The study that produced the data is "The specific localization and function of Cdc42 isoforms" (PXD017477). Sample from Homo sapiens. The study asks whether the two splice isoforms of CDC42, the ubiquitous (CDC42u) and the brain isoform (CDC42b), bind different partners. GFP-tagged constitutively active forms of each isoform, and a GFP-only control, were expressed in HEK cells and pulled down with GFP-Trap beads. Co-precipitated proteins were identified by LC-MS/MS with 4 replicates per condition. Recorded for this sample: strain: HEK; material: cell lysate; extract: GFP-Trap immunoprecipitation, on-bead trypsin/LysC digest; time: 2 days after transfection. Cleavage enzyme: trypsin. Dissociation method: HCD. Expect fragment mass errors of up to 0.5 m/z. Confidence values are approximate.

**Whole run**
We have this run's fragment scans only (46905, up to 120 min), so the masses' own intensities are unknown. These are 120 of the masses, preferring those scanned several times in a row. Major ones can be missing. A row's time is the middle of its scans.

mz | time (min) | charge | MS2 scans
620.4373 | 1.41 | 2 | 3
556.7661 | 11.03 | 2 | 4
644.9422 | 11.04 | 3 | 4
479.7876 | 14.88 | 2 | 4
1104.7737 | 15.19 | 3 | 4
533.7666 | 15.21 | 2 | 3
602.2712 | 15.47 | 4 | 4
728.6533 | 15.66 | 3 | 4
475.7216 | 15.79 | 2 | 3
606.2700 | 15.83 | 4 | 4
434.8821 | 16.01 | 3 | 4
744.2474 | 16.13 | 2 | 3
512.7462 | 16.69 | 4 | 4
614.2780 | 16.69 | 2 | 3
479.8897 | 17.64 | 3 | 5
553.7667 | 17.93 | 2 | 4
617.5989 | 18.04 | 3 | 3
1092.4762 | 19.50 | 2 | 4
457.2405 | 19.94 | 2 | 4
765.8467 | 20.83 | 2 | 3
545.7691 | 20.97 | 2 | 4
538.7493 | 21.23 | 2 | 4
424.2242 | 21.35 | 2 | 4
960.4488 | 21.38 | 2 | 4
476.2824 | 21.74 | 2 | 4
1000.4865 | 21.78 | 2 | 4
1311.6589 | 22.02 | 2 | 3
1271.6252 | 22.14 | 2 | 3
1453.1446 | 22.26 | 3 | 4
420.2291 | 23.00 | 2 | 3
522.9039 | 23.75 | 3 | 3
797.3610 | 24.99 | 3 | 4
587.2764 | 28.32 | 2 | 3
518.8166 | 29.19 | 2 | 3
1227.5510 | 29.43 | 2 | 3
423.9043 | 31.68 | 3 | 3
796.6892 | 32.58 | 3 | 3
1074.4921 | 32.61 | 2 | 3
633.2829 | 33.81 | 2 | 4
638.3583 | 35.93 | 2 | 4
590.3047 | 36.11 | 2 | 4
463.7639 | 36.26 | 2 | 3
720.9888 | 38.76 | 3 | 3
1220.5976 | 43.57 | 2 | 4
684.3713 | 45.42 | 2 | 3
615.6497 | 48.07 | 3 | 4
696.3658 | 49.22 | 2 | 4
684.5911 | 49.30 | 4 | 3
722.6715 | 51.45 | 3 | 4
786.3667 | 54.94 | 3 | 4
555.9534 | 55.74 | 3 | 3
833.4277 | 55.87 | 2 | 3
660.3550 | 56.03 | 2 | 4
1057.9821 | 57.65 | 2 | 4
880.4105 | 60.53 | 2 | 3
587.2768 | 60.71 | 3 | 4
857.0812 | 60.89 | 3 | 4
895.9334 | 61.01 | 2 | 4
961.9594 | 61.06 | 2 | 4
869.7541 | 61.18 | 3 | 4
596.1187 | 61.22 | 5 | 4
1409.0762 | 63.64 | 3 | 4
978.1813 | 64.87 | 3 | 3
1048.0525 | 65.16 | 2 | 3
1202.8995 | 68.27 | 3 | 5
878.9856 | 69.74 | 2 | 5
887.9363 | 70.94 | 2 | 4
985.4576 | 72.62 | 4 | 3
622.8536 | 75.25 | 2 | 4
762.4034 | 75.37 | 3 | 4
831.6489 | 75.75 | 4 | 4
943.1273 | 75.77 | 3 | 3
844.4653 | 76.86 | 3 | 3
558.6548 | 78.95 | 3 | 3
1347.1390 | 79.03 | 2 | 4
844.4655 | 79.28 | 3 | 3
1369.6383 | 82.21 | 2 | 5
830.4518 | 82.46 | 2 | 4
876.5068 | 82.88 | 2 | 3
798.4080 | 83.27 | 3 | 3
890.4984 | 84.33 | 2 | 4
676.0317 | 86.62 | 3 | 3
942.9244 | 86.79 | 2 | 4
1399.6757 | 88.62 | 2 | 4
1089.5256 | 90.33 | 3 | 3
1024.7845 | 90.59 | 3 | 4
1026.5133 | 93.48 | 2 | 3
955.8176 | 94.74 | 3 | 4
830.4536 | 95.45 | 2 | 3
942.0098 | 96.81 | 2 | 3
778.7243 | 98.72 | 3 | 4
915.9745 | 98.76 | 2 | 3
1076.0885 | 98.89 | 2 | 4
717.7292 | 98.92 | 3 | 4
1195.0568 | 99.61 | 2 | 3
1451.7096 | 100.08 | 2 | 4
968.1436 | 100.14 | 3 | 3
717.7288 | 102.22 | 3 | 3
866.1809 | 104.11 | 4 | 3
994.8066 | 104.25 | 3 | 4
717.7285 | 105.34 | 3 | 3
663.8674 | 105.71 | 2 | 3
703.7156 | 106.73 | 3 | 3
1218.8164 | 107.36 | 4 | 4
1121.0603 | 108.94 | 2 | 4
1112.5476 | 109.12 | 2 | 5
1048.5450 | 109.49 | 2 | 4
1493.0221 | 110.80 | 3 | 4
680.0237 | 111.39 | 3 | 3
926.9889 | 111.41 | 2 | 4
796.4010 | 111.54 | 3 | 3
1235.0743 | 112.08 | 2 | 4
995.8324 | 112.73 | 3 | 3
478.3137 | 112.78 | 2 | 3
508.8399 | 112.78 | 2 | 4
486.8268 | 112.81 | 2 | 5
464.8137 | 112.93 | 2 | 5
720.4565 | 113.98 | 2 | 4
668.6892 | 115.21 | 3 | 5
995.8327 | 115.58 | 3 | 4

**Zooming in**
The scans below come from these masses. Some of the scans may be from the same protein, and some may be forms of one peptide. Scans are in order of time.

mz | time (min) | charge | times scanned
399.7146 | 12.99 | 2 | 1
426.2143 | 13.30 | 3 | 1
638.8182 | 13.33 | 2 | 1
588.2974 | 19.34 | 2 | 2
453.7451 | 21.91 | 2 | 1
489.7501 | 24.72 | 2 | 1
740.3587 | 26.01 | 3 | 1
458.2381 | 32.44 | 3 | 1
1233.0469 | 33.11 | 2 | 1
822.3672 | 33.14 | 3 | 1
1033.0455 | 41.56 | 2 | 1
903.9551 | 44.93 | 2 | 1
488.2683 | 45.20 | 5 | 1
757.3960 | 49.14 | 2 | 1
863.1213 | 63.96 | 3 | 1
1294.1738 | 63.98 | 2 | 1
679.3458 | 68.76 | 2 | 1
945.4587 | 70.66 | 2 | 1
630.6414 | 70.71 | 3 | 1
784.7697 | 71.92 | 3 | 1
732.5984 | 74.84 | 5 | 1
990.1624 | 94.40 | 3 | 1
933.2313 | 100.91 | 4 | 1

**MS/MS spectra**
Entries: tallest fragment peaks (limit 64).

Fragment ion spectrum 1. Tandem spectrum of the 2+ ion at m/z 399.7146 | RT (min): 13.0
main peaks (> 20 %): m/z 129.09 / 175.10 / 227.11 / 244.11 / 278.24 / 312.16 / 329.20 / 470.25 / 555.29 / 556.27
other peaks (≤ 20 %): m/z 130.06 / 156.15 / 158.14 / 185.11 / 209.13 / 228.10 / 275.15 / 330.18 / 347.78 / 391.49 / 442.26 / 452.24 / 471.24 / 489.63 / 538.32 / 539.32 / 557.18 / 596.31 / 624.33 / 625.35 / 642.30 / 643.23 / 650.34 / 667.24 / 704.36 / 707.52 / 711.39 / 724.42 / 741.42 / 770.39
Likeliest peptide: SRPEPGR (95%)
Fragment assignments:
- y1-NH3, 158.14
- y1, 175.10
- b2-NH3, 227.11
- b2, 244.11
- y5++, 278.24
- y3-NH3, 312.16
- y3, 329.20
- a4, 442.26
- b4-H2O, 452.24
- b4, 470.25
- b4 iso1, 471.24
- y5-NH3, 538.32
- a5, 539.32
- y5, 555.29
- y5 iso1, 556.27
- a6, 596.31
- b6, 624.33
- b6 iso1, 625.35
- y6, 711.39

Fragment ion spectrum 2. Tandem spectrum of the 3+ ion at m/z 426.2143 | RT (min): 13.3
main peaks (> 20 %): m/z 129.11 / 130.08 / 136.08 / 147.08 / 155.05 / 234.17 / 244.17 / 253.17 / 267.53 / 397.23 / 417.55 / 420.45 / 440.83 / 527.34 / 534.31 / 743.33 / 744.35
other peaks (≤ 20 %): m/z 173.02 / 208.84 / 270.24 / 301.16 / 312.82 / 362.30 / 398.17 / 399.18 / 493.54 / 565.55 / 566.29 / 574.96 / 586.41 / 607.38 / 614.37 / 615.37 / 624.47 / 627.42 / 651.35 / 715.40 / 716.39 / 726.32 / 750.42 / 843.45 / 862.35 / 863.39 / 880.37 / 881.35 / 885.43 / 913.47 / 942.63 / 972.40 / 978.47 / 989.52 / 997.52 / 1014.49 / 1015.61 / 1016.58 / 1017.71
Likeliest peptide: LREQSEHYSK (99%)
Fragment assignments:
- y1-H2O, 129.11
- Y immonium, 136.08
- y1, 147.08
- y2, 234.17
- b2-NH3, 253.17
- b2, 270.24
- y3, 397.23
- b3, 399.18
- precursor-H2O+++, 420.45
- b7++, 440.83
- b4, 527.34
- y4, 534.31
- b5, 614.37
- b5 iso1, 615.37
- b6-NH3, 726.32
- b6, 743.33
- b6 iso1, 744.35
- y6, 750.42
- b7-H2O, 862.35
- b7, 880.37
- b7 iso1, 881.35

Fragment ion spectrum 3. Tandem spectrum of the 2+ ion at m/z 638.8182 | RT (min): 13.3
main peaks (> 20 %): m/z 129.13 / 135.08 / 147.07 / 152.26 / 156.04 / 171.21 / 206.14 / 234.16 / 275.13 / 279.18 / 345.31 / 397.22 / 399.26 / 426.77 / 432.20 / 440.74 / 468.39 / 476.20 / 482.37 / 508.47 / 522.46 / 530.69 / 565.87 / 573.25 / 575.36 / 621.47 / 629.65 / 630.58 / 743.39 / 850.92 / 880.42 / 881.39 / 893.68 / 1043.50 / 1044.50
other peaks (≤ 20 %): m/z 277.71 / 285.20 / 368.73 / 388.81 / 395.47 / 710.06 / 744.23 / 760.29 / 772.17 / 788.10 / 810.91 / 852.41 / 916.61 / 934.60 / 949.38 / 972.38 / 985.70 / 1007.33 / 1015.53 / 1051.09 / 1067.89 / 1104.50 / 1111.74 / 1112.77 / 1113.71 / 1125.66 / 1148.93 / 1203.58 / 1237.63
Same neutral mass as scan 2, at another charge and at about the same time. The peaks in common include that scan's b3, b6, b7, b7++, y1, y2 and y3.
Likeliest peptide: LREQSEHYSK (98%)
Fragment assignments:
- y1-H2O, 129.13
- y1, 147.07
- y2, 234.16
- y3, 397.22
- b3, 399.26
- b7++, 440.74
- b8++, 522.46
- b9++, 565.87
- precursor-H2O++, 629.65
- b6, 743.39
- b6 iso1, 744.23
- a7, 852.41
- b7, 880.42
- b7 iso1, 881.39
- y8, 1007.33
- a8, 1015.53
- b8, 1043.50
- b8 iso1, 1044.50

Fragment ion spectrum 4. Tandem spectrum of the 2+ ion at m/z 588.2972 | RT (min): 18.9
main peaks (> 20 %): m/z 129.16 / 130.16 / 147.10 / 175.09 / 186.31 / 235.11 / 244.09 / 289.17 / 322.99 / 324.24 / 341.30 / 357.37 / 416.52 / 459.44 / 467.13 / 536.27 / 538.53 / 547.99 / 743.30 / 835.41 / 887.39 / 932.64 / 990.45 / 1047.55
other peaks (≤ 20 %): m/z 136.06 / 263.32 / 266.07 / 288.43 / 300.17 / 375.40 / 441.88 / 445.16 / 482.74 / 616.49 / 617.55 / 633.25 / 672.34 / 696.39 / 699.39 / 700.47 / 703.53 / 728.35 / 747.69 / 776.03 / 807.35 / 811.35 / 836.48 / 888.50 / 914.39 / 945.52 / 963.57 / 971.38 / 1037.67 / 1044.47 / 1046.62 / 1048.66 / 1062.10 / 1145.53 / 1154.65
Likeliest peptide: KGCPGSTGFPPK (90%)
Fragment assignments:
- y1-H2O, 129.16
- y1, 147.10
- b2, 186.31
- y2, 244.09
- b3, 289.17
- y3, 341.30
- b9, 835.41
- b9 iso1, 836.48
- y9, 887.39
- y9 iso1, 888.50
- b10-H2O, 914.39
- b10, 932.64
- y10, 990.45
- y11, 1047.55
- y11 iso1, 1048.66

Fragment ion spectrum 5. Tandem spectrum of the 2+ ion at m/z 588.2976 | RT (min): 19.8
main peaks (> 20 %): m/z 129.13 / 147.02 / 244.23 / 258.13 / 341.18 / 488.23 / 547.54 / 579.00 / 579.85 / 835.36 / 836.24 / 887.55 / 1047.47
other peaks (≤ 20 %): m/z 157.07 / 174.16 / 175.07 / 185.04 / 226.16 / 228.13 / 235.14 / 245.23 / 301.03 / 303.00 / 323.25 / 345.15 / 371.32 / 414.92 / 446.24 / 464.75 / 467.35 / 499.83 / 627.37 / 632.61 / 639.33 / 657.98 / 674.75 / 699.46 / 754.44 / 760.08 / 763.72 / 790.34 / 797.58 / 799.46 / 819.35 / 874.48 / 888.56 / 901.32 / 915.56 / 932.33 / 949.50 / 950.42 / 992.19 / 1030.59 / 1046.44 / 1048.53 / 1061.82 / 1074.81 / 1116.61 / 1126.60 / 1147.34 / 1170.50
Same precursor as scan 4. Shared peaks include that scan's b9, b10, y1, y2, y3, y9 and y11.
Likeliest peptide: KGCPGSTGFPPK (90%)
Fragment assignments:
- y1-H2O, 129.13
- y1, 147.02
- y2-H2O, 226.16
- y2, 244.23
- y3-H2O, 323.25
- y3, 341.18
- y4, 488.23
- precursor-H2O++, 579.00
- y8, 790.34
- b9, 835.36
- b9 iso1, 836.24
- y9, 887.55
- y9 iso1, 888.56
- b10-NH3, 915.56
- b10, 932.33
- y11, 1047.47
- y11 iso1, 1048.53

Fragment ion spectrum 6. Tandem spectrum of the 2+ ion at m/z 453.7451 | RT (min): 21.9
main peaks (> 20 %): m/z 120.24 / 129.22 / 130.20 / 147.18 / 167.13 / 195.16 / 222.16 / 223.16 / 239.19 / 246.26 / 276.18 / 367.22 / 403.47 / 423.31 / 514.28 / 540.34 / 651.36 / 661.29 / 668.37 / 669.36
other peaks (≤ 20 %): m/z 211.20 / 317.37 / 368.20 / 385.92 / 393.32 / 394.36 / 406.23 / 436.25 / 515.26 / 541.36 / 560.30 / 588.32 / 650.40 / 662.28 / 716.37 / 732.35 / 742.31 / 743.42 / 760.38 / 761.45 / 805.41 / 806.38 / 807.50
Likeliest peptide: THQFFVK (99%)
Fragment assignments:
- F immonium, 120.24
- y1-H2O, 129.22
- y1, 147.18
- a2, 211.20
- b2-NH3, 222.16
- b2, 239.19
- y2, 246.26
- b3, 367.22
- b3 iso1, 368.20
- y3, 393.32
- y6++, 403.47
- b4, 514.28
- b4 iso1, 515.26
- y4, 540.34
- y4 iso1, 541.36
- y5-H2O, 650.40
- b5, 661.29
- b5 iso1, 662.28
- y5, 668.37
- y5 iso1, 669.36
- a6, 732.35
- b6-H2O, 742.31
- b6, 760.38
- y6, 805.41
- y6 iso1, 806.38

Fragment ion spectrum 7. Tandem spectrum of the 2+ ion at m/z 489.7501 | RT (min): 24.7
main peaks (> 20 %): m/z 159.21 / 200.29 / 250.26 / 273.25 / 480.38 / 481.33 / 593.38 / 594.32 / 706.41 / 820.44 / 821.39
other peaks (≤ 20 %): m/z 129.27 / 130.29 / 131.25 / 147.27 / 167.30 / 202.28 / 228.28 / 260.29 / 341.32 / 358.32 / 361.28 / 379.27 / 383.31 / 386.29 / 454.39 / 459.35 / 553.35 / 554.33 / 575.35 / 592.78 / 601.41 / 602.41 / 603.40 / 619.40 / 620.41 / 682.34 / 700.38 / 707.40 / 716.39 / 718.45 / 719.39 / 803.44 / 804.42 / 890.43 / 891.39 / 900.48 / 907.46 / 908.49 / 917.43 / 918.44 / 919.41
Likeliest peptide: ASNIITECK (90%)
Fragment assignments:
- y1-H2O, 129.27
- a2, 131.25
- y1, 147.27
- b2, 159.21
- y2, 250.26
- b3, 273.25
- a4, 358.32
- y3-H2O, 361.28
- y3, 379.27
- b4, 386.29
- y8++, 454.39
- y4, 480.38
- y4 iso1, 481.33
- y5-H2O, 575.35
- y5, 593.38
- y5 iso1, 594.32
- y6, 706.41
- y6 iso1, 707.40
- y7-NH3, 803.44
- y7-NH3 iso1, 804.42
- y7, 820.44
- y7 iso1, 821.39
- y8, 907.46

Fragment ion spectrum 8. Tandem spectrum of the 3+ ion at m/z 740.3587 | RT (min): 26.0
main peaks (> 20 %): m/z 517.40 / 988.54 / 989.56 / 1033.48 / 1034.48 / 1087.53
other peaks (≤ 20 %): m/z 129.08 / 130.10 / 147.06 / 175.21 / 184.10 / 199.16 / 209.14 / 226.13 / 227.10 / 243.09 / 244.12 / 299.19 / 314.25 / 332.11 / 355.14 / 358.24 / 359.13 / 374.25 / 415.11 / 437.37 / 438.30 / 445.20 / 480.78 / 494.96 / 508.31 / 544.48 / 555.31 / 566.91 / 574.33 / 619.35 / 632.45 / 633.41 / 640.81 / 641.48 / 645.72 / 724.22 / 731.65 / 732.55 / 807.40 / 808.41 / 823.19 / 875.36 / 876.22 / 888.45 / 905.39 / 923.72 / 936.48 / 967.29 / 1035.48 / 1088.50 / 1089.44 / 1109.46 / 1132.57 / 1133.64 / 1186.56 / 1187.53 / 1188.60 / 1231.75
Likeliest peptide: NKMAEGDELVVPETSDNSRK (99%)
Fragment assignments:
- y1-H2O, 129.08
- y1, 147.06
- b2-NH3, 226.13
- b2, 243.09
- b3, 374.25
- b8++, 438.30
- b4, 445.20
- y9++, 517.40
- b10++, 544.48
- y10++, 566.91
- b5, 574.33
- y5, 619.35
- y7, 807.40
- y7 iso1, 808.41
- b8, 875.36
- b8 iso1, 876.22
- y8, 936.48
- b9, 988.54
- b9 iso1, 989.56
- y9, 1033.48
- y9 iso1, 1034.48
- b10, 1087.53
- b10 iso1, 1088.50
- y10, 1132.57
- y10 iso1, 1133.64
- b11, 1186.56
- b11 iso1, 1187.53
- y11, 1231.75

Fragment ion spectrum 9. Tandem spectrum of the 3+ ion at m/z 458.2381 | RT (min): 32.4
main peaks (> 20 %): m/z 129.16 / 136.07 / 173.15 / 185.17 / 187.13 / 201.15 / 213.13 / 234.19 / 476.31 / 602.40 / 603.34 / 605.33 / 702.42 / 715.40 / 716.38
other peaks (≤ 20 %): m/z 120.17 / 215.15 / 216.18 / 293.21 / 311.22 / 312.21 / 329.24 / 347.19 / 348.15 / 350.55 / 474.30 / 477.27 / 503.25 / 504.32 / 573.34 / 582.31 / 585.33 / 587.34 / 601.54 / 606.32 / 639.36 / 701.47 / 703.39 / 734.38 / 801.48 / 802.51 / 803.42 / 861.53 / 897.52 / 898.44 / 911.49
Likeliest peptide: KSIFYEEELSK (99%)
Fragment assignments:
- F immonium, 120.17
- y1-H2O, 129.16
- Y immonium, 136.07
- y2, 234.19
- b3-NH3, 312.21
- b3, 329.24
- y3, 347.19
- y4 or b4, 476.31
- y5-H2O, 587.34
- y5, 605.33
- y5 iso1, 606.32
- b5, 639.36
- y6, 734.38

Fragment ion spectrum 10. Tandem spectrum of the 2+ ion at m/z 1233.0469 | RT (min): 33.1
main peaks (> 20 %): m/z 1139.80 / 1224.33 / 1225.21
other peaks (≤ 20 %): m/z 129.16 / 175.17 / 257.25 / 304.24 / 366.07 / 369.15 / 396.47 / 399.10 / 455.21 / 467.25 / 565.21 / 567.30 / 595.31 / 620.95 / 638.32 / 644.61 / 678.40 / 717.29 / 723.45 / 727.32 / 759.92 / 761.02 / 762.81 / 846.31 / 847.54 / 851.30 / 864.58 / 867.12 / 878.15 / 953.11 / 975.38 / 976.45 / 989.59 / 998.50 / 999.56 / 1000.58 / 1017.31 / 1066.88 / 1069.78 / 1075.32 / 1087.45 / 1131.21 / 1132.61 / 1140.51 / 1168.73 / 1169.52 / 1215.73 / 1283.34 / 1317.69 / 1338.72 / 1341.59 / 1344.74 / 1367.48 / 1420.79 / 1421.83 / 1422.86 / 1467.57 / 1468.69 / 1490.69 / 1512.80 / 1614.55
Likeliest peptide: ESQSEREEFESEFKQQYER (99%)
Fragment assignments:
- y1, 175.17
- y3, 467.25
- y4, 595.31
- b7, 846.31
- y6, 851.30
- y14++, 953.11
- b8, 975.38
- b8 iso1, 976.45
- y7, 998.50
- y7 iso1, 999.56
- y15++, 1017.31
- y18++, 1168.73
- precursor-H2O++, 1224.33
- b11, 1338.72
- b12, 1467.57
- y11, 1490.69

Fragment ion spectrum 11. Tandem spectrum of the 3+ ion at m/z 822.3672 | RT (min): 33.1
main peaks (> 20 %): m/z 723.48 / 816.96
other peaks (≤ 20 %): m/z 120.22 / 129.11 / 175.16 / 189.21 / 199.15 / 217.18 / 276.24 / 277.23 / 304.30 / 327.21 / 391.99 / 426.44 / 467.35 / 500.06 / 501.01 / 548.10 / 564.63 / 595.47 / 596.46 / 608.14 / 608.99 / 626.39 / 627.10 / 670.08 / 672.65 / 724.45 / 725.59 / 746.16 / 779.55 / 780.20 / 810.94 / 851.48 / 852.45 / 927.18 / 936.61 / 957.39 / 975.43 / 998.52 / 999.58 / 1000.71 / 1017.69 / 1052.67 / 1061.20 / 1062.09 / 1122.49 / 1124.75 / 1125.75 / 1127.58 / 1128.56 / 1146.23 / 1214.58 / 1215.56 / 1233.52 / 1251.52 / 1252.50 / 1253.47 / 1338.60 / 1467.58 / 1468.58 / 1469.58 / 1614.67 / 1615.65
The same neutral mass as scan 10, at another charge and at about the same time. Shared peaks include that scan's b11, b12, y1, y3, y4, y6, y7 and y15++.
Likeliest peptide: ESQSEREEFESEFKQQYER (99%)
Fragment assignments:
- F immonium, 120.22
- y1, 175.16
- a2, 189.21
- b2-H2O, 199.15
- b2, 217.18
- y2, 304.30
- b3-H2O, 327.21
- y6++, 426.44
- y3, 467.35
- y7++, 500.06
- y4, 595.47
- y4 iso1, 596.46
- y9++, 608.14
- b10++, 626.39
- b11++, 670.08
- y5, 723.48
- y5 iso1, 724.45
- y11++, 746.16
- y18+++, 779.55
- y6, 851.48
- y6 iso1, 852.45
- b8-H2O, 957.39
- b8, 975.43
- y7, 998.52
- y7 iso1, 999.58
- y15++, 1017.69
- y16++, 1061.20
- b9, 1122.49
- y8, 1127.58
- y8 iso1, 1128.56
- b18++, 1146.23
- y9, 1214.58
- y9 iso1, 1215.56
- b10-H2O, 1233.52
- b10, 1251.52
- b10 iso1, 1252.50
- b11, 1338.60
- b12, 1467.58
- b12 iso1, 1468.58
- b13, 1614.67
- b13 iso1, 1615.65

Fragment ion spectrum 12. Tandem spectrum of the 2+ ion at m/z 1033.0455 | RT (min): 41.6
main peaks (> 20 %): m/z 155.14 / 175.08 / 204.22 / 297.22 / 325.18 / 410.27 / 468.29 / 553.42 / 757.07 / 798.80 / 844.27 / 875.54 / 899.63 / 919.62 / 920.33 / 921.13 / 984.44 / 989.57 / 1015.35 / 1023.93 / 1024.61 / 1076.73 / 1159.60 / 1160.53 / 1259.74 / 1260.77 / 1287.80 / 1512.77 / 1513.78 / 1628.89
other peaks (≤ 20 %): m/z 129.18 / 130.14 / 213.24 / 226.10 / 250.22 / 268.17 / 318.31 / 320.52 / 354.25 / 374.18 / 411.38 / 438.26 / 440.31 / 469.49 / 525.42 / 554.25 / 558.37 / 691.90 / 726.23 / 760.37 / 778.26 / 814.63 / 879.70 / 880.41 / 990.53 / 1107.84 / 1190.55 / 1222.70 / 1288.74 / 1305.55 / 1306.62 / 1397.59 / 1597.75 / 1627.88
Likeliest peptide: GPLGIDPQKGIGTAYEGHVR (99%)
Fragment assignments:
- b2, 155.14
- y1, 175.08
- b3-H2O, 250.22
- b3, 268.17
- a4, 297.22
- b4, 325.18
- a5, 410.27
- b5, 438.26
- y4, 468.29
- y4 iso1, 469.49
- a6, 525.42
- b6, 553.42
- b6 iso1, 554.25
- y14++, 757.07
- y6 or b8-H2O, 760.37
- b8, 778.26
- y15++, 814.63
- y17++, 899.63
- y9, 989.57
- y9 iso1, 990.53
- precursor-H2O++, 1023.93
- b11, 1076.73
- y11, 1159.60
- y11 iso1, 1160.53
- y12, 1287.80
- b14, 1305.55
- b14 iso1, 1306.62
- y14, 1512.77
- y14 iso1, 1513.78
- b16, 1597.75
- y15, 1627.88

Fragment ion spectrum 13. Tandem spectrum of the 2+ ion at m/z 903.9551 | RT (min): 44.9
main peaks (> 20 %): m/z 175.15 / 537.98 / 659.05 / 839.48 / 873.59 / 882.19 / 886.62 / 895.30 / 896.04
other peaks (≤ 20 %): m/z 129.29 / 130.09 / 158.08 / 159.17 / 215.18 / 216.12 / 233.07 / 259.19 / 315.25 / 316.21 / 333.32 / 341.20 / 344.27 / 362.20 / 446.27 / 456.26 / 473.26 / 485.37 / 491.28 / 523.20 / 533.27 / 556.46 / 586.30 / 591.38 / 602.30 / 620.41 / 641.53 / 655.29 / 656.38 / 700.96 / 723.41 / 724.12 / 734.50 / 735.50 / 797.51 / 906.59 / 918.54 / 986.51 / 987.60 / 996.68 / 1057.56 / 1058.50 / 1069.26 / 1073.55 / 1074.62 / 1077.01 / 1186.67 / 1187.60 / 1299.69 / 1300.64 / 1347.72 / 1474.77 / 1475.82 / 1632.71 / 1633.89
Likeliest peptide: MTEELEALRNSSLGTR (99%)
Fragment assignments:
- y1-NH3, 158.08
- y1, 175.15
- b2-H2O, 215.18
- b2-NH3, 216.12
- b2, 233.07
- y2-NH3, 259.19
- y3-H2O, 315.25
- y3-NH3, 316.21
- y3, 333.32
- b3-H2O, 344.27
- b3, 362.20
- y4, 446.27
- b4-H2O, 473.26
- b4, 491.28
- y5, 533.27
- y10++, 537.98
- b5-H2O, 586.30
- y6-H2O or y11++, 602.30
- y6, 620.41
- y12++, 659.05
- y13++, 723.41
- y7, 734.50
- y7 iso1, 735.50
- y8-NH3, 873.59
- precursor-H2O++, 895.30
- y9-NH3, 986.51
- y9-NH3 iso1, 987.60
- y10-NH3, 1057.56
- y10-NH3 iso1, 1058.50
- b9, 1073.55
- y11-NH3, 1186.67
- b10, 1187.60
- y12-NH3, 1299.69
- y12-NH3 iso1, 1300.64
- b13, 1474.77
- b13 iso1, 1475.82
- b15, 1632.71

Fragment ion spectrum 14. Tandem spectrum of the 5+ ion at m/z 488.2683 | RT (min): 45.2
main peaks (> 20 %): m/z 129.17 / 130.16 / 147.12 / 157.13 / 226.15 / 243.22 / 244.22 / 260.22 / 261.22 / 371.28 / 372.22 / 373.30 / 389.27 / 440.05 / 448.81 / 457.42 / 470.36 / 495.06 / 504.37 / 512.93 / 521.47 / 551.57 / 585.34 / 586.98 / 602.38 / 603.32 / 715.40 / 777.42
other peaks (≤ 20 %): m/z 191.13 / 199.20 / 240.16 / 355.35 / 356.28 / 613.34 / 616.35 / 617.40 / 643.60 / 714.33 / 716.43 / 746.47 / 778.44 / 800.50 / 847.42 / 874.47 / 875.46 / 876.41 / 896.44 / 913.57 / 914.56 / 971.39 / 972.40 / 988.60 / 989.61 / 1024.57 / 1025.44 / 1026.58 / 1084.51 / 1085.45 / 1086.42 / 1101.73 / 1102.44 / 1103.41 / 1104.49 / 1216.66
Likeliest peptide: KELHDSEGQQLALNKEIMILK (99%)
Fragment assignments:
- y1-H2O, 129.17
- y1, 147.12
- b2-H2O, 240.16
- y2-NH3, 243.22
- y2, 260.22
- b3, 371.28
- y3, 373.30
- b8++, 448.81
- y8++, 495.06
- y4, 504.37
- b9++, 512.93
- y9++, 551.57
- y10++, 586.98
- y5, 617.40
- y11++, 643.60
- y6, 746.47
- y7, 874.47
- b8, 896.44
- y8, 988.60
- y8 iso1, 989.61
- y9-NH3, 1084.51
- y9, 1101.73

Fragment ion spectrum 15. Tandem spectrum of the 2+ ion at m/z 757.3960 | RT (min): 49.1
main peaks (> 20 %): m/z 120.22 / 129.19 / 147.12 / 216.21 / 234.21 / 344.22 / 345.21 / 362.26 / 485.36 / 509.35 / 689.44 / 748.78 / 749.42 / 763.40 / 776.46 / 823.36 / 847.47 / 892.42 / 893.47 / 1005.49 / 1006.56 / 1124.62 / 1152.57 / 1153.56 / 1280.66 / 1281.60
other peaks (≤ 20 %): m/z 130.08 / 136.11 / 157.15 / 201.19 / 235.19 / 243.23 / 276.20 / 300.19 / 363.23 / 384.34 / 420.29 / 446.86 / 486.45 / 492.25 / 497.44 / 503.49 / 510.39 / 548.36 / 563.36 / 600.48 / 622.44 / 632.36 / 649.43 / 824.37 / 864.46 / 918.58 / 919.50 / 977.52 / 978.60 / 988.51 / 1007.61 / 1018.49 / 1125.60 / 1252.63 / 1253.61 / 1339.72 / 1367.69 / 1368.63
Likeliest peptide: RQVLCYELFQSK (90%)
Fragment assignments:
- F immonium, 120.22
- a1 or y1-H2O, 129.19
- Y immonium, 136.11
- y1, 147.12
- y2-H2O, 216.21
- y2, 234.21
- y3-H2O, 344.22
- y3-NH3, 345.21
- y3, 362.26
- y3 iso1, 363.23
- b3, 384.34
- b7++, 446.86
- y4-NH3, 492.25
- b4, 497.44
- b8++, 503.49
- y4 or y8++, 509.35
- b5, 600.48
- y5, 622.44
- precursor-H2O++, 748.78
- b6, 763.40
- a7, 864.46
- b7, 892.42
- b7 iso1, 893.47
- a8, 977.52
- b8-NH3, 988.51
- b8, 1005.49
- b8 iso1, 1006.56
- b9, 1152.57
- b9 iso1, 1153.56
- a10, 1252.63
- b10, 1280.66
- b10 iso1, 1281.60
- y11-H2O or a11, 1339.72
- b11, 1367.69
- b11 iso1, 1368.63

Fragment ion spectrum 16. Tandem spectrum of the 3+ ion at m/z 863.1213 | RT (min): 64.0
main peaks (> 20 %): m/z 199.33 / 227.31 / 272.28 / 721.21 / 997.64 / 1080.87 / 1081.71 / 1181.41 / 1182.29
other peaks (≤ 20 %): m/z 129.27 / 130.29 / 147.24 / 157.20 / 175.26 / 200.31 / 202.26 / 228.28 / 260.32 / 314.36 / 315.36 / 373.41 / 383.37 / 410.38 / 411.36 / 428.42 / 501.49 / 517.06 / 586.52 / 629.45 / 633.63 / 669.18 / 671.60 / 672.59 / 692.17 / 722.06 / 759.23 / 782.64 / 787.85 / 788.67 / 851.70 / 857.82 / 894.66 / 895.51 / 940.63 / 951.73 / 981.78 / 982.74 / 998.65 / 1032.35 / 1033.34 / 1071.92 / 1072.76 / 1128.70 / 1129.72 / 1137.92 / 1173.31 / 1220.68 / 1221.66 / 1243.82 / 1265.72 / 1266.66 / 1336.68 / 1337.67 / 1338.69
Likeliest peptide: LISNPTNFNHIAHMGPGDGIQILK (99%)
Fragment assignments:
- y1-H2O, 129.27
- y1, 147.24
- a2, 199.33
- b2, 227.31
- y2, 260.32
- b3, 314.36
- y3, 373.41
- b4-H2O, 410.38
- b4, 428.42
- y4, 501.49
- y12++, 633.63
- y13++, 669.18
- y6, 671.60
- y6 iso1, 672.59
- y22+++ or b14-NH3++, 787.85
- y9, 940.63
- y18++, 981.78
- y10, 997.64
- y10 iso1, 998.65
- y19++, 1032.35
- y20++, 1080.87
- y11, 1128.70
- y21++, 1137.92
- y22++, 1181.41
- y12, 1265.72
- y12 iso1, 1266.66
- y13, 1336.68
- y13 iso1, 1337.67

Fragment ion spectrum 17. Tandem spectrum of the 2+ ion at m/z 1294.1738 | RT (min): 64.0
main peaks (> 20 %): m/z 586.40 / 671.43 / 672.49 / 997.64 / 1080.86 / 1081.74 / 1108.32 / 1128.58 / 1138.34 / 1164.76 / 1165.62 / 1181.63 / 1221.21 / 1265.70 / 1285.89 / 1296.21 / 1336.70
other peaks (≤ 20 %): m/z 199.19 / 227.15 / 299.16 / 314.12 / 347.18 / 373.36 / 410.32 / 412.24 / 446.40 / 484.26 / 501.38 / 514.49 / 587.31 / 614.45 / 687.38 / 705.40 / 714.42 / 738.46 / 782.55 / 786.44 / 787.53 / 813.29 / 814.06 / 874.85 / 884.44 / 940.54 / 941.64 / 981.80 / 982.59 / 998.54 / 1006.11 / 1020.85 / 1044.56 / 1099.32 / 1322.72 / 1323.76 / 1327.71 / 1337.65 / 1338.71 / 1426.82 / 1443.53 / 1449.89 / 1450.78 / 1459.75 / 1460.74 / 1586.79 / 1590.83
Same neutral mass as scan 16, in a different charge state and at about the same time. Shared peaks include scan 16's y4, y6, y9, y10, y11, y12, y13 and y20++.
Likeliest peptide: LISNPTNFNHIAHMGPGDGIQILK (99%)
Fragment assignments:
- a2, 199.19
- b2, 227.15
- b3, 314.12
- y3, 373.36
- b4-H2O, 410.32
- y4-NH3, 484.26
- y4, 501.38
- y5, 614.45
- y6, 671.43
- y6 iso1, 672.49
- y7, 786.44
- y9, 940.54
- y10, 997.64
- y10 iso1, 998.54
- y20++, 1080.86
- b21++, 1108.32
- y11, 1128.58
- b22++, 1164.76
- b23++, 1221.21
- y12, 1265.70
- b12, 1322.72
- b12 iso1, 1323.76
- y13, 1336.70
- y13 iso1, 1337.65
- y14, 1449.89
- y14 iso1, 1450.78
- b13, 1459.75
- b13 iso1, 1460.74
- y15, 1586.79
- b14, 1590.83

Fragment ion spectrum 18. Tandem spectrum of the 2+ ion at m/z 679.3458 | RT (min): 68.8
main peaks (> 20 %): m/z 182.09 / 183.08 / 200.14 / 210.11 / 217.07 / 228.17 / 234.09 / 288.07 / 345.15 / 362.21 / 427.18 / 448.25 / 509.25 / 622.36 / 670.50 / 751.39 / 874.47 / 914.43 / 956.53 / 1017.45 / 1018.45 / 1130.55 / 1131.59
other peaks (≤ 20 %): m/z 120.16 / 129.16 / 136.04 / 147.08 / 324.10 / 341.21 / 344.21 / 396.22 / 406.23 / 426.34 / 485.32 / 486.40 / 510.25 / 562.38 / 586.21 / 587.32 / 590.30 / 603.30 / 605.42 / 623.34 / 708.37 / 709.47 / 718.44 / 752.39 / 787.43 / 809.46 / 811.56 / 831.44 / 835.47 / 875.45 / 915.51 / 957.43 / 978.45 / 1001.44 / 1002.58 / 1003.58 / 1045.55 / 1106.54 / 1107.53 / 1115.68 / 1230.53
Against scan 15, this peptide measures about 156.10 Da lighter. Recurring here: that scan's y1, y2, y3 and y5. Shifted by that mass: scan 15's b3 to 228.17 (b2 here), b4 to 341.21 (b3 here).
Likeliest peptide: QVLCYELFQSK (90%)
Fragment assignments:
- F immonium, 120.16
- y1-H2O, 129.16
- Y immonium, 136.04
- y1, 147.08
- a2, 200.14
- b2-H2O, 210.11
- y2-NH3, 217.07
- b2, 228.17
- y2, 234.09
- b3-NH3, 324.10
- b3, 341.21
- y3-H2O, 344.21
- y3-NH3, 345.15
- y3, 362.21
- b4-H2O, 426.34
- b4-NH3, 427.18
- y4, 509.25
- y4 iso1, 510.25
- b5-NH3, 590.30
- y5, 622.36
- y5 iso1, 623.34
- precursor-H2O++, 670.50
- a6, 708.37
- y6, 751.39
- y6 iso1, 752.39
- b7-H2O, 831.44
- y7, 914.43
- y7 iso1, 915.51
- b8-H2O, 978.45
- y8, 1017.45
- y8 iso1, 1018.45
- b9-H2O, 1106.54
- y9, 1130.55
- y9 iso1, 1131.59

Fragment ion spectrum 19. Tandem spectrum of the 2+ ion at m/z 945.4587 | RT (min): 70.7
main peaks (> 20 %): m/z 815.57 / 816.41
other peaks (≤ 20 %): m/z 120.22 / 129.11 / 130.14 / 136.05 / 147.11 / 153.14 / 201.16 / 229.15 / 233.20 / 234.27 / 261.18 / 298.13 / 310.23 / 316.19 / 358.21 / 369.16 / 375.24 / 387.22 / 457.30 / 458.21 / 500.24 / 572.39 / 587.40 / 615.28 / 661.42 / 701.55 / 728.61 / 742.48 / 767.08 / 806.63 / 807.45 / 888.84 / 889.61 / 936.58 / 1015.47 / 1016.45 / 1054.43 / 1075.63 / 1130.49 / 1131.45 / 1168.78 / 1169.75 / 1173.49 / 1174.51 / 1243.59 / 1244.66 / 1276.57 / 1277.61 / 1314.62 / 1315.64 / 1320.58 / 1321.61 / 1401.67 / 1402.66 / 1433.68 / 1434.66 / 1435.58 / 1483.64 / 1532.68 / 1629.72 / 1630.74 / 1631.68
Likeliest peptide: LFPMSALDGRETDFYK (99%)
Fragment assignments:
- F immonium, 120.22
- y1-H2O, 129.11
- Y immonium, 136.05
- y1, 147.11
- a2, 233.20
- b2, 261.18
- y2, 310.23
- b3, 358.21
- y3, 457.30
- y3 iso1, 458.21
- y4, 572.39
- y12++, 701.55
- b7-H2O, 742.48
- y13++, 767.08
- y14++, 815.57
- y15++, 888.84
- precursor-H2O++, 936.58
- y8, 1015.47
- y8 iso1, 1016.45
- y9, 1130.49
- y9 iso1, 1131.45
- y10, 1243.59
- y10 iso1, 1244.66
- y11, 1314.62
- y11 iso1, 1315.64
- y12, 1401.67
- y12 iso1, 1402.66
- b13, 1433.68
- b13 iso1, 1434.66
- y13, 1532.68
- y14, 1629.72
- y14 iso1, 1630.74

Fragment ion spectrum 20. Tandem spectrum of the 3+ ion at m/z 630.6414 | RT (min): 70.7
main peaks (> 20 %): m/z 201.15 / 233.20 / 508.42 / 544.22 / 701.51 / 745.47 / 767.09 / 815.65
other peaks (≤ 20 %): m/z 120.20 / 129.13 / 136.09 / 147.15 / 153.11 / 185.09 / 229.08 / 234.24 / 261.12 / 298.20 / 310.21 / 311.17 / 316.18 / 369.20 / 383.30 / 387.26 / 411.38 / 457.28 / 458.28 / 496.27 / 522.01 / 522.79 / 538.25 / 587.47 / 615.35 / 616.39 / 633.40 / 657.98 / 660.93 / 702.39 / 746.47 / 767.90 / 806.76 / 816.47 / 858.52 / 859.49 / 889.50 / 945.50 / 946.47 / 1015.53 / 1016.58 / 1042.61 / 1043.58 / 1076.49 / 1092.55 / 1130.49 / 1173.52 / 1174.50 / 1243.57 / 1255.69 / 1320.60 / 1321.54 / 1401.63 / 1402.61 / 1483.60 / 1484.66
The same neutral mass as scan 19, at another charge and at about the same time. Recurring here: that scan's y3, y8, y9, y10, y12, y12++, y13++ and y14++.
Likeliest peptide: LFPMSALDGRETDFYK (99%)
Fragment assignments:
- F immonium, 120.20
- y1-H2O, 129.13
- Y immonium, 136.09
- y1, 147.15
- y3++, 229.08
- a2, 233.20
- b2, 261.12
- y2, 310.21
- y3, 457.28
- y3 iso1, 458.28
- y8++, 508.42
- y14+++, 544.22
- y11++, 657.98
- y12++, 701.51
- y13++, 767.09
- y14++, 815.65
- y8, 1015.53
- y8 iso1, 1016.58
- y9, 1130.49
- y10, 1243.57
- y12, 1401.63
- y12 iso1, 1402.61

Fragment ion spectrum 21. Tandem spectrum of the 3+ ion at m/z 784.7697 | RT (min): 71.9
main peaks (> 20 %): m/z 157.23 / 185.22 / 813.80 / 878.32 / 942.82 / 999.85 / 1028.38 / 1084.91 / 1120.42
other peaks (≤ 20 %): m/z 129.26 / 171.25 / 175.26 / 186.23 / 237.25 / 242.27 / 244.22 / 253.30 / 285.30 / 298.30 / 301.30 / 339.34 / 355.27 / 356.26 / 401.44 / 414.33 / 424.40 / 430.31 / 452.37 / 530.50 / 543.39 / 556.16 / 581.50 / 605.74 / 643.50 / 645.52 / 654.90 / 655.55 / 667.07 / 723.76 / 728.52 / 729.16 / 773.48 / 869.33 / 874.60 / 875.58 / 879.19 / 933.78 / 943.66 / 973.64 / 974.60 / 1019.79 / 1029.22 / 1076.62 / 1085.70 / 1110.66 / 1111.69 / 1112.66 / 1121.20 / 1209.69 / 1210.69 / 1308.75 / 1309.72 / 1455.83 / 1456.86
Likeliest peptide: IALGNEEGLFVVHVTKDEIIR (99%)
Fragment assignments:
- a2, 157.23
- y1, 175.26
- b2, 185.22
- b3, 298.30
- b4, 355.27
- y3, 401.44
- b5-NH3, 452.37
- y4, 530.50
- y9++, 556.16
- y5, 645.52
- y11++, 654.90
- y19+++, 723.76
- y12++, 728.52
- y6, 773.48
- y14++, 813.80
- y7, 874.60
- y7 iso1, 875.58
- y15++, 878.32
- y16++, 942.82
- y8, 973.64
- y8 iso1, 974.60
- y17++, 999.85
- y18++, 1028.38
- y19++, 1084.91
- y9, 1110.66
- y9 iso1, 1111.69
- y20++, 1120.42
- y10, 1209.69
- y10 iso1, 1210.69
- y11, 1308.75
- y11 iso1, 1309.72
- y12, 1455.83
- y12 iso1, 1456.86

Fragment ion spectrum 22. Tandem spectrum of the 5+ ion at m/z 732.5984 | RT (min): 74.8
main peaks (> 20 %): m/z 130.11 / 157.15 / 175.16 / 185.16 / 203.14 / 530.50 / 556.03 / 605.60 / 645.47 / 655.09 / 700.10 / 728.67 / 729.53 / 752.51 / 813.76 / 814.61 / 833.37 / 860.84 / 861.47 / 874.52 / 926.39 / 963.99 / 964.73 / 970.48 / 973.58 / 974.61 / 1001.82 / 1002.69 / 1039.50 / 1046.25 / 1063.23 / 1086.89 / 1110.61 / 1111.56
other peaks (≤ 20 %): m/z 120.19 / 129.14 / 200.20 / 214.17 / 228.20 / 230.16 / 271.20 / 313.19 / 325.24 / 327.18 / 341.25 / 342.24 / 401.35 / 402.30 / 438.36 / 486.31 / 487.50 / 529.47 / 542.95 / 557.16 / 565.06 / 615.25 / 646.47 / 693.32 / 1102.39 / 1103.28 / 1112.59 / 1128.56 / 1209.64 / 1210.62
Compared with scan 21, this peptide measures about 1306.67 Da heavier. The peaks in common include scan 21's y5, y7, y8, y9, y9++, y10, y11++ and y14++.
Likeliest peptide: TTQAAAIIDHERIALGNEEGLFVVHVTKDEIIR (99%)
Fragment assignments:
- F immonium, 120.19
- y1-H2O, 157.15
- y1, 175.16
- b2-H2O, 185.16
- b2, 203.14
- y2-NH3, 271.20
- b3-H2O, 313.19
- y3, 401.35
- b4, 402.30
- y4, 530.50
- y9++, 556.03
- y10++, 605.60
- y5, 645.47
- y5 iso1, 646.47
- y11++, 655.09
- b8-H2O, 752.51
- y14++, 813.76
- y7, 874.52
- y25+++, 963.99
- y8, 973.58
- y8 iso1, 974.61
- y26+++, 1001.82
- y27+++, 1039.50
- b20++, 1046.25
- y28+++, 1063.23
- y29+++ or b30+++, 1086.89
- y9, 1110.61
- y9 iso1, 1111.56
- y10, 1209.64
- y10 iso1, 1210.62

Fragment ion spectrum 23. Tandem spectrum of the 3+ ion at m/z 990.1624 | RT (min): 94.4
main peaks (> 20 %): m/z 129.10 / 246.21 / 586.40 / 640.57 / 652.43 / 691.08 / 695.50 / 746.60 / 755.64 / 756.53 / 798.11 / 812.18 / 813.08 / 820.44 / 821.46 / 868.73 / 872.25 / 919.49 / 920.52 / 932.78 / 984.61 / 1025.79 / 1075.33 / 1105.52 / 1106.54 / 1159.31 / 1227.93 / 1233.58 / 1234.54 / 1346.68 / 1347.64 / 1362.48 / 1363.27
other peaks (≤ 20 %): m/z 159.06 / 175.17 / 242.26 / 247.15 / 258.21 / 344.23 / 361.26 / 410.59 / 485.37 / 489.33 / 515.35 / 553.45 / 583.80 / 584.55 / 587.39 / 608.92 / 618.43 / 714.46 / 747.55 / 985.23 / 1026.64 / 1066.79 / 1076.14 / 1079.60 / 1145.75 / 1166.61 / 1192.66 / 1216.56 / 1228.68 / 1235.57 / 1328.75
Likeliest peptide: KESVAHWEAQITEIIQWVSDEKDAR (99%)
Fragment assignments:
- W immonium, 159.06
- y1, 175.17
- y2, 246.21
- b2, 258.21
- y3-NH3, 344.23
- y3, 361.26
- y4, 489.33
- b5, 515.35
- y9++, 553.45
- b10++, 583.80
- y5, 618.43
- b11++, 640.57
- b6, 652.43
- b12++, 691.08
- b13++, 755.64
- b14++, 812.18
- y7, 820.44
- y7 iso1, 821.46
- b15++, 868.73
- y8, 919.49
- y8 iso1, 920.52
- b16++, 932.78
- b17++, 1025.79
- b18++, 1075.33
- y9, 1105.52
- y9 iso1, 1106.54
- y19++, 1159.31
- b10, 1166.61
- y10-NH3, 1216.56
- y20++, 1227.93
- y10, 1233.58
- y10 iso1, 1234.54
- y11-H2O, 1328.75
- y11, 1346.68
- y11 iso1, 1347.64
- b23++, 1362.48

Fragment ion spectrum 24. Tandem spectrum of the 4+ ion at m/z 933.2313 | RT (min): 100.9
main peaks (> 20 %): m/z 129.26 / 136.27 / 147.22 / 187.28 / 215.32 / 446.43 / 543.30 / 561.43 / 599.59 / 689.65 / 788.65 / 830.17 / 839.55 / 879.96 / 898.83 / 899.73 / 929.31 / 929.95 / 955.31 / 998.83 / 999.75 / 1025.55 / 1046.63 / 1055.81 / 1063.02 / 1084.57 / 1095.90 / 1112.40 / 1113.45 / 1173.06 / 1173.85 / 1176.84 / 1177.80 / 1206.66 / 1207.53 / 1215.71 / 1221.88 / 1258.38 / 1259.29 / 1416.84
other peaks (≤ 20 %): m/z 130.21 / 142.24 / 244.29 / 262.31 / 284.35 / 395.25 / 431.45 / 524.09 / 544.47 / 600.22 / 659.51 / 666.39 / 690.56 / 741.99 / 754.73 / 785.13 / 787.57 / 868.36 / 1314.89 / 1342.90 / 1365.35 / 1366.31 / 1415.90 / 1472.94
Likeliest peptide: LTSELDKLTTLYENLSIHNQQLEEEVKDLADK (99%)
Fragment assignments:
- y1-H2O, 129.26
- Y immonium, 136.27
- y1, 147.22
- a2, 187.28
- b2, 215.32
- y2-H2O, 244.29
- y2, 262.31
- b3-H2O, 284.35
- b4, 431.45
- y4, 446.43
- y9++, 524.09
- y5, 561.43
- b6, 659.51
- y17+++, 666.39
- y6, 689.65
- y6 iso1, 690.56
- y19+++, 741.99
- b13++, 754.73
- y20+++, 785.13
- b7, 787.57
- y7, 788.65
- y14++, 830.17
- y21+++, 839.55
- b15++, 868.36
- y15++, 898.83
- y16++, 955.31
- y17++, 998.83
- y9, 1046.63
- y27+++, 1063.02
- b10-H2O or b19-H2O++, 1084.57
- b28+++, 1095.90
- y19++, 1112.40
- y30+++, 1173.06
- y20++, 1176.84
- y31+++, 1206.66
- b11, 1215.71
- b21++, 1221.88
- y21++, 1258.38
- y22++, 1314.89
- b23++, 1342.90
- y23++, 1365.35
- y24++, 1415.90
- y12, 1416.84

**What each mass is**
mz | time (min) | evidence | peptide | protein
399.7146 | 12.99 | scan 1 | SRPEPGR | CDC42BPA
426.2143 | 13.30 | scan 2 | LREQSEHYSK | CDC42BPA
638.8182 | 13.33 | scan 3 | LREQSEHYSK | CDC42BPA
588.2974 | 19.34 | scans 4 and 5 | KGCPGSTGFPPK | CDC42BPA
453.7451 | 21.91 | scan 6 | THQFFVK | CDC42BPA
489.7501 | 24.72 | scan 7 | ASNIITECK | CDC42BPA
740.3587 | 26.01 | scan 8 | NKMAEGDELVVPETSDNSRK | CDC42BPA
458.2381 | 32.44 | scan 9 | KSIFYEEELSK | CDC42BPA
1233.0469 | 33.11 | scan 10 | ESQSEREEFESEFKQQYER | CDC42BPA
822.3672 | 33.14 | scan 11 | ESQSEREEFESEFKQQYER | CDC42BPA
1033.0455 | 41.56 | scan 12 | GPLGIDPQKGIGTAYEGHVR | CDC42BPA
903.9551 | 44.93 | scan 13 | MTEELEALRNSSLGTR | CDC42BPA
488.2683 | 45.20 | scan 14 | KELHDSEGQQLALNKEIMILK | CDC42BPA
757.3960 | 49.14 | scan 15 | RQVLCYELFQSK | CDC42BPA
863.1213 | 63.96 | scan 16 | LISNPTNFNHIAHMGPGDGIQILK | CDC42BPA
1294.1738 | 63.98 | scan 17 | LISNPTNFNHIAHMGPGDGIQILK | CDC42BPA
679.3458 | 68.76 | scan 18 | QVLCYELFQSK | CDC42BPA
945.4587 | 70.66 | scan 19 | LFPMSALDGRETDFYK | CDC42BPA
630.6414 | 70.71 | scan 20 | LFPMSALDGRETDFYK | CDC42BPA
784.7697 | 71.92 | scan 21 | IALGNEEGLFVVHVTKDEIIR | CDC42BPA
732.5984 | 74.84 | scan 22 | TTQAAAIIDHERIALGNEEGLFVVHVTKDEIIR | CDC42BPA
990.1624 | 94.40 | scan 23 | KESVAHWEAQITEIIQWVSDEKDAR | CDC42BPA
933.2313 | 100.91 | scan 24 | LTSELDKLTTLYENLSIHNQQLEEEVKDLADK | CDC42BPA

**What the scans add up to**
- Scans 1, 2, 3, 4, 5, 6, 7, 8, 9, 10, 11, 12, 13, 14, 15, 16, 17, 18, 19, 20, 21, 22, 23 and 24: 19 peptides of Serine/threonine-protein kinase MRCK alpha (CDC42BPA, Q5VT25). These scans cover residues 648-657, 696-706, 720-740, 749-767, 779-835, 845-860, 905-913, 998-1009, 1012-1018, 1071-1090, 1229-1261, 1292-1307, 1336-1347, 1513-1532, 1570-1593 and 1620-1626 of its 1732 residues.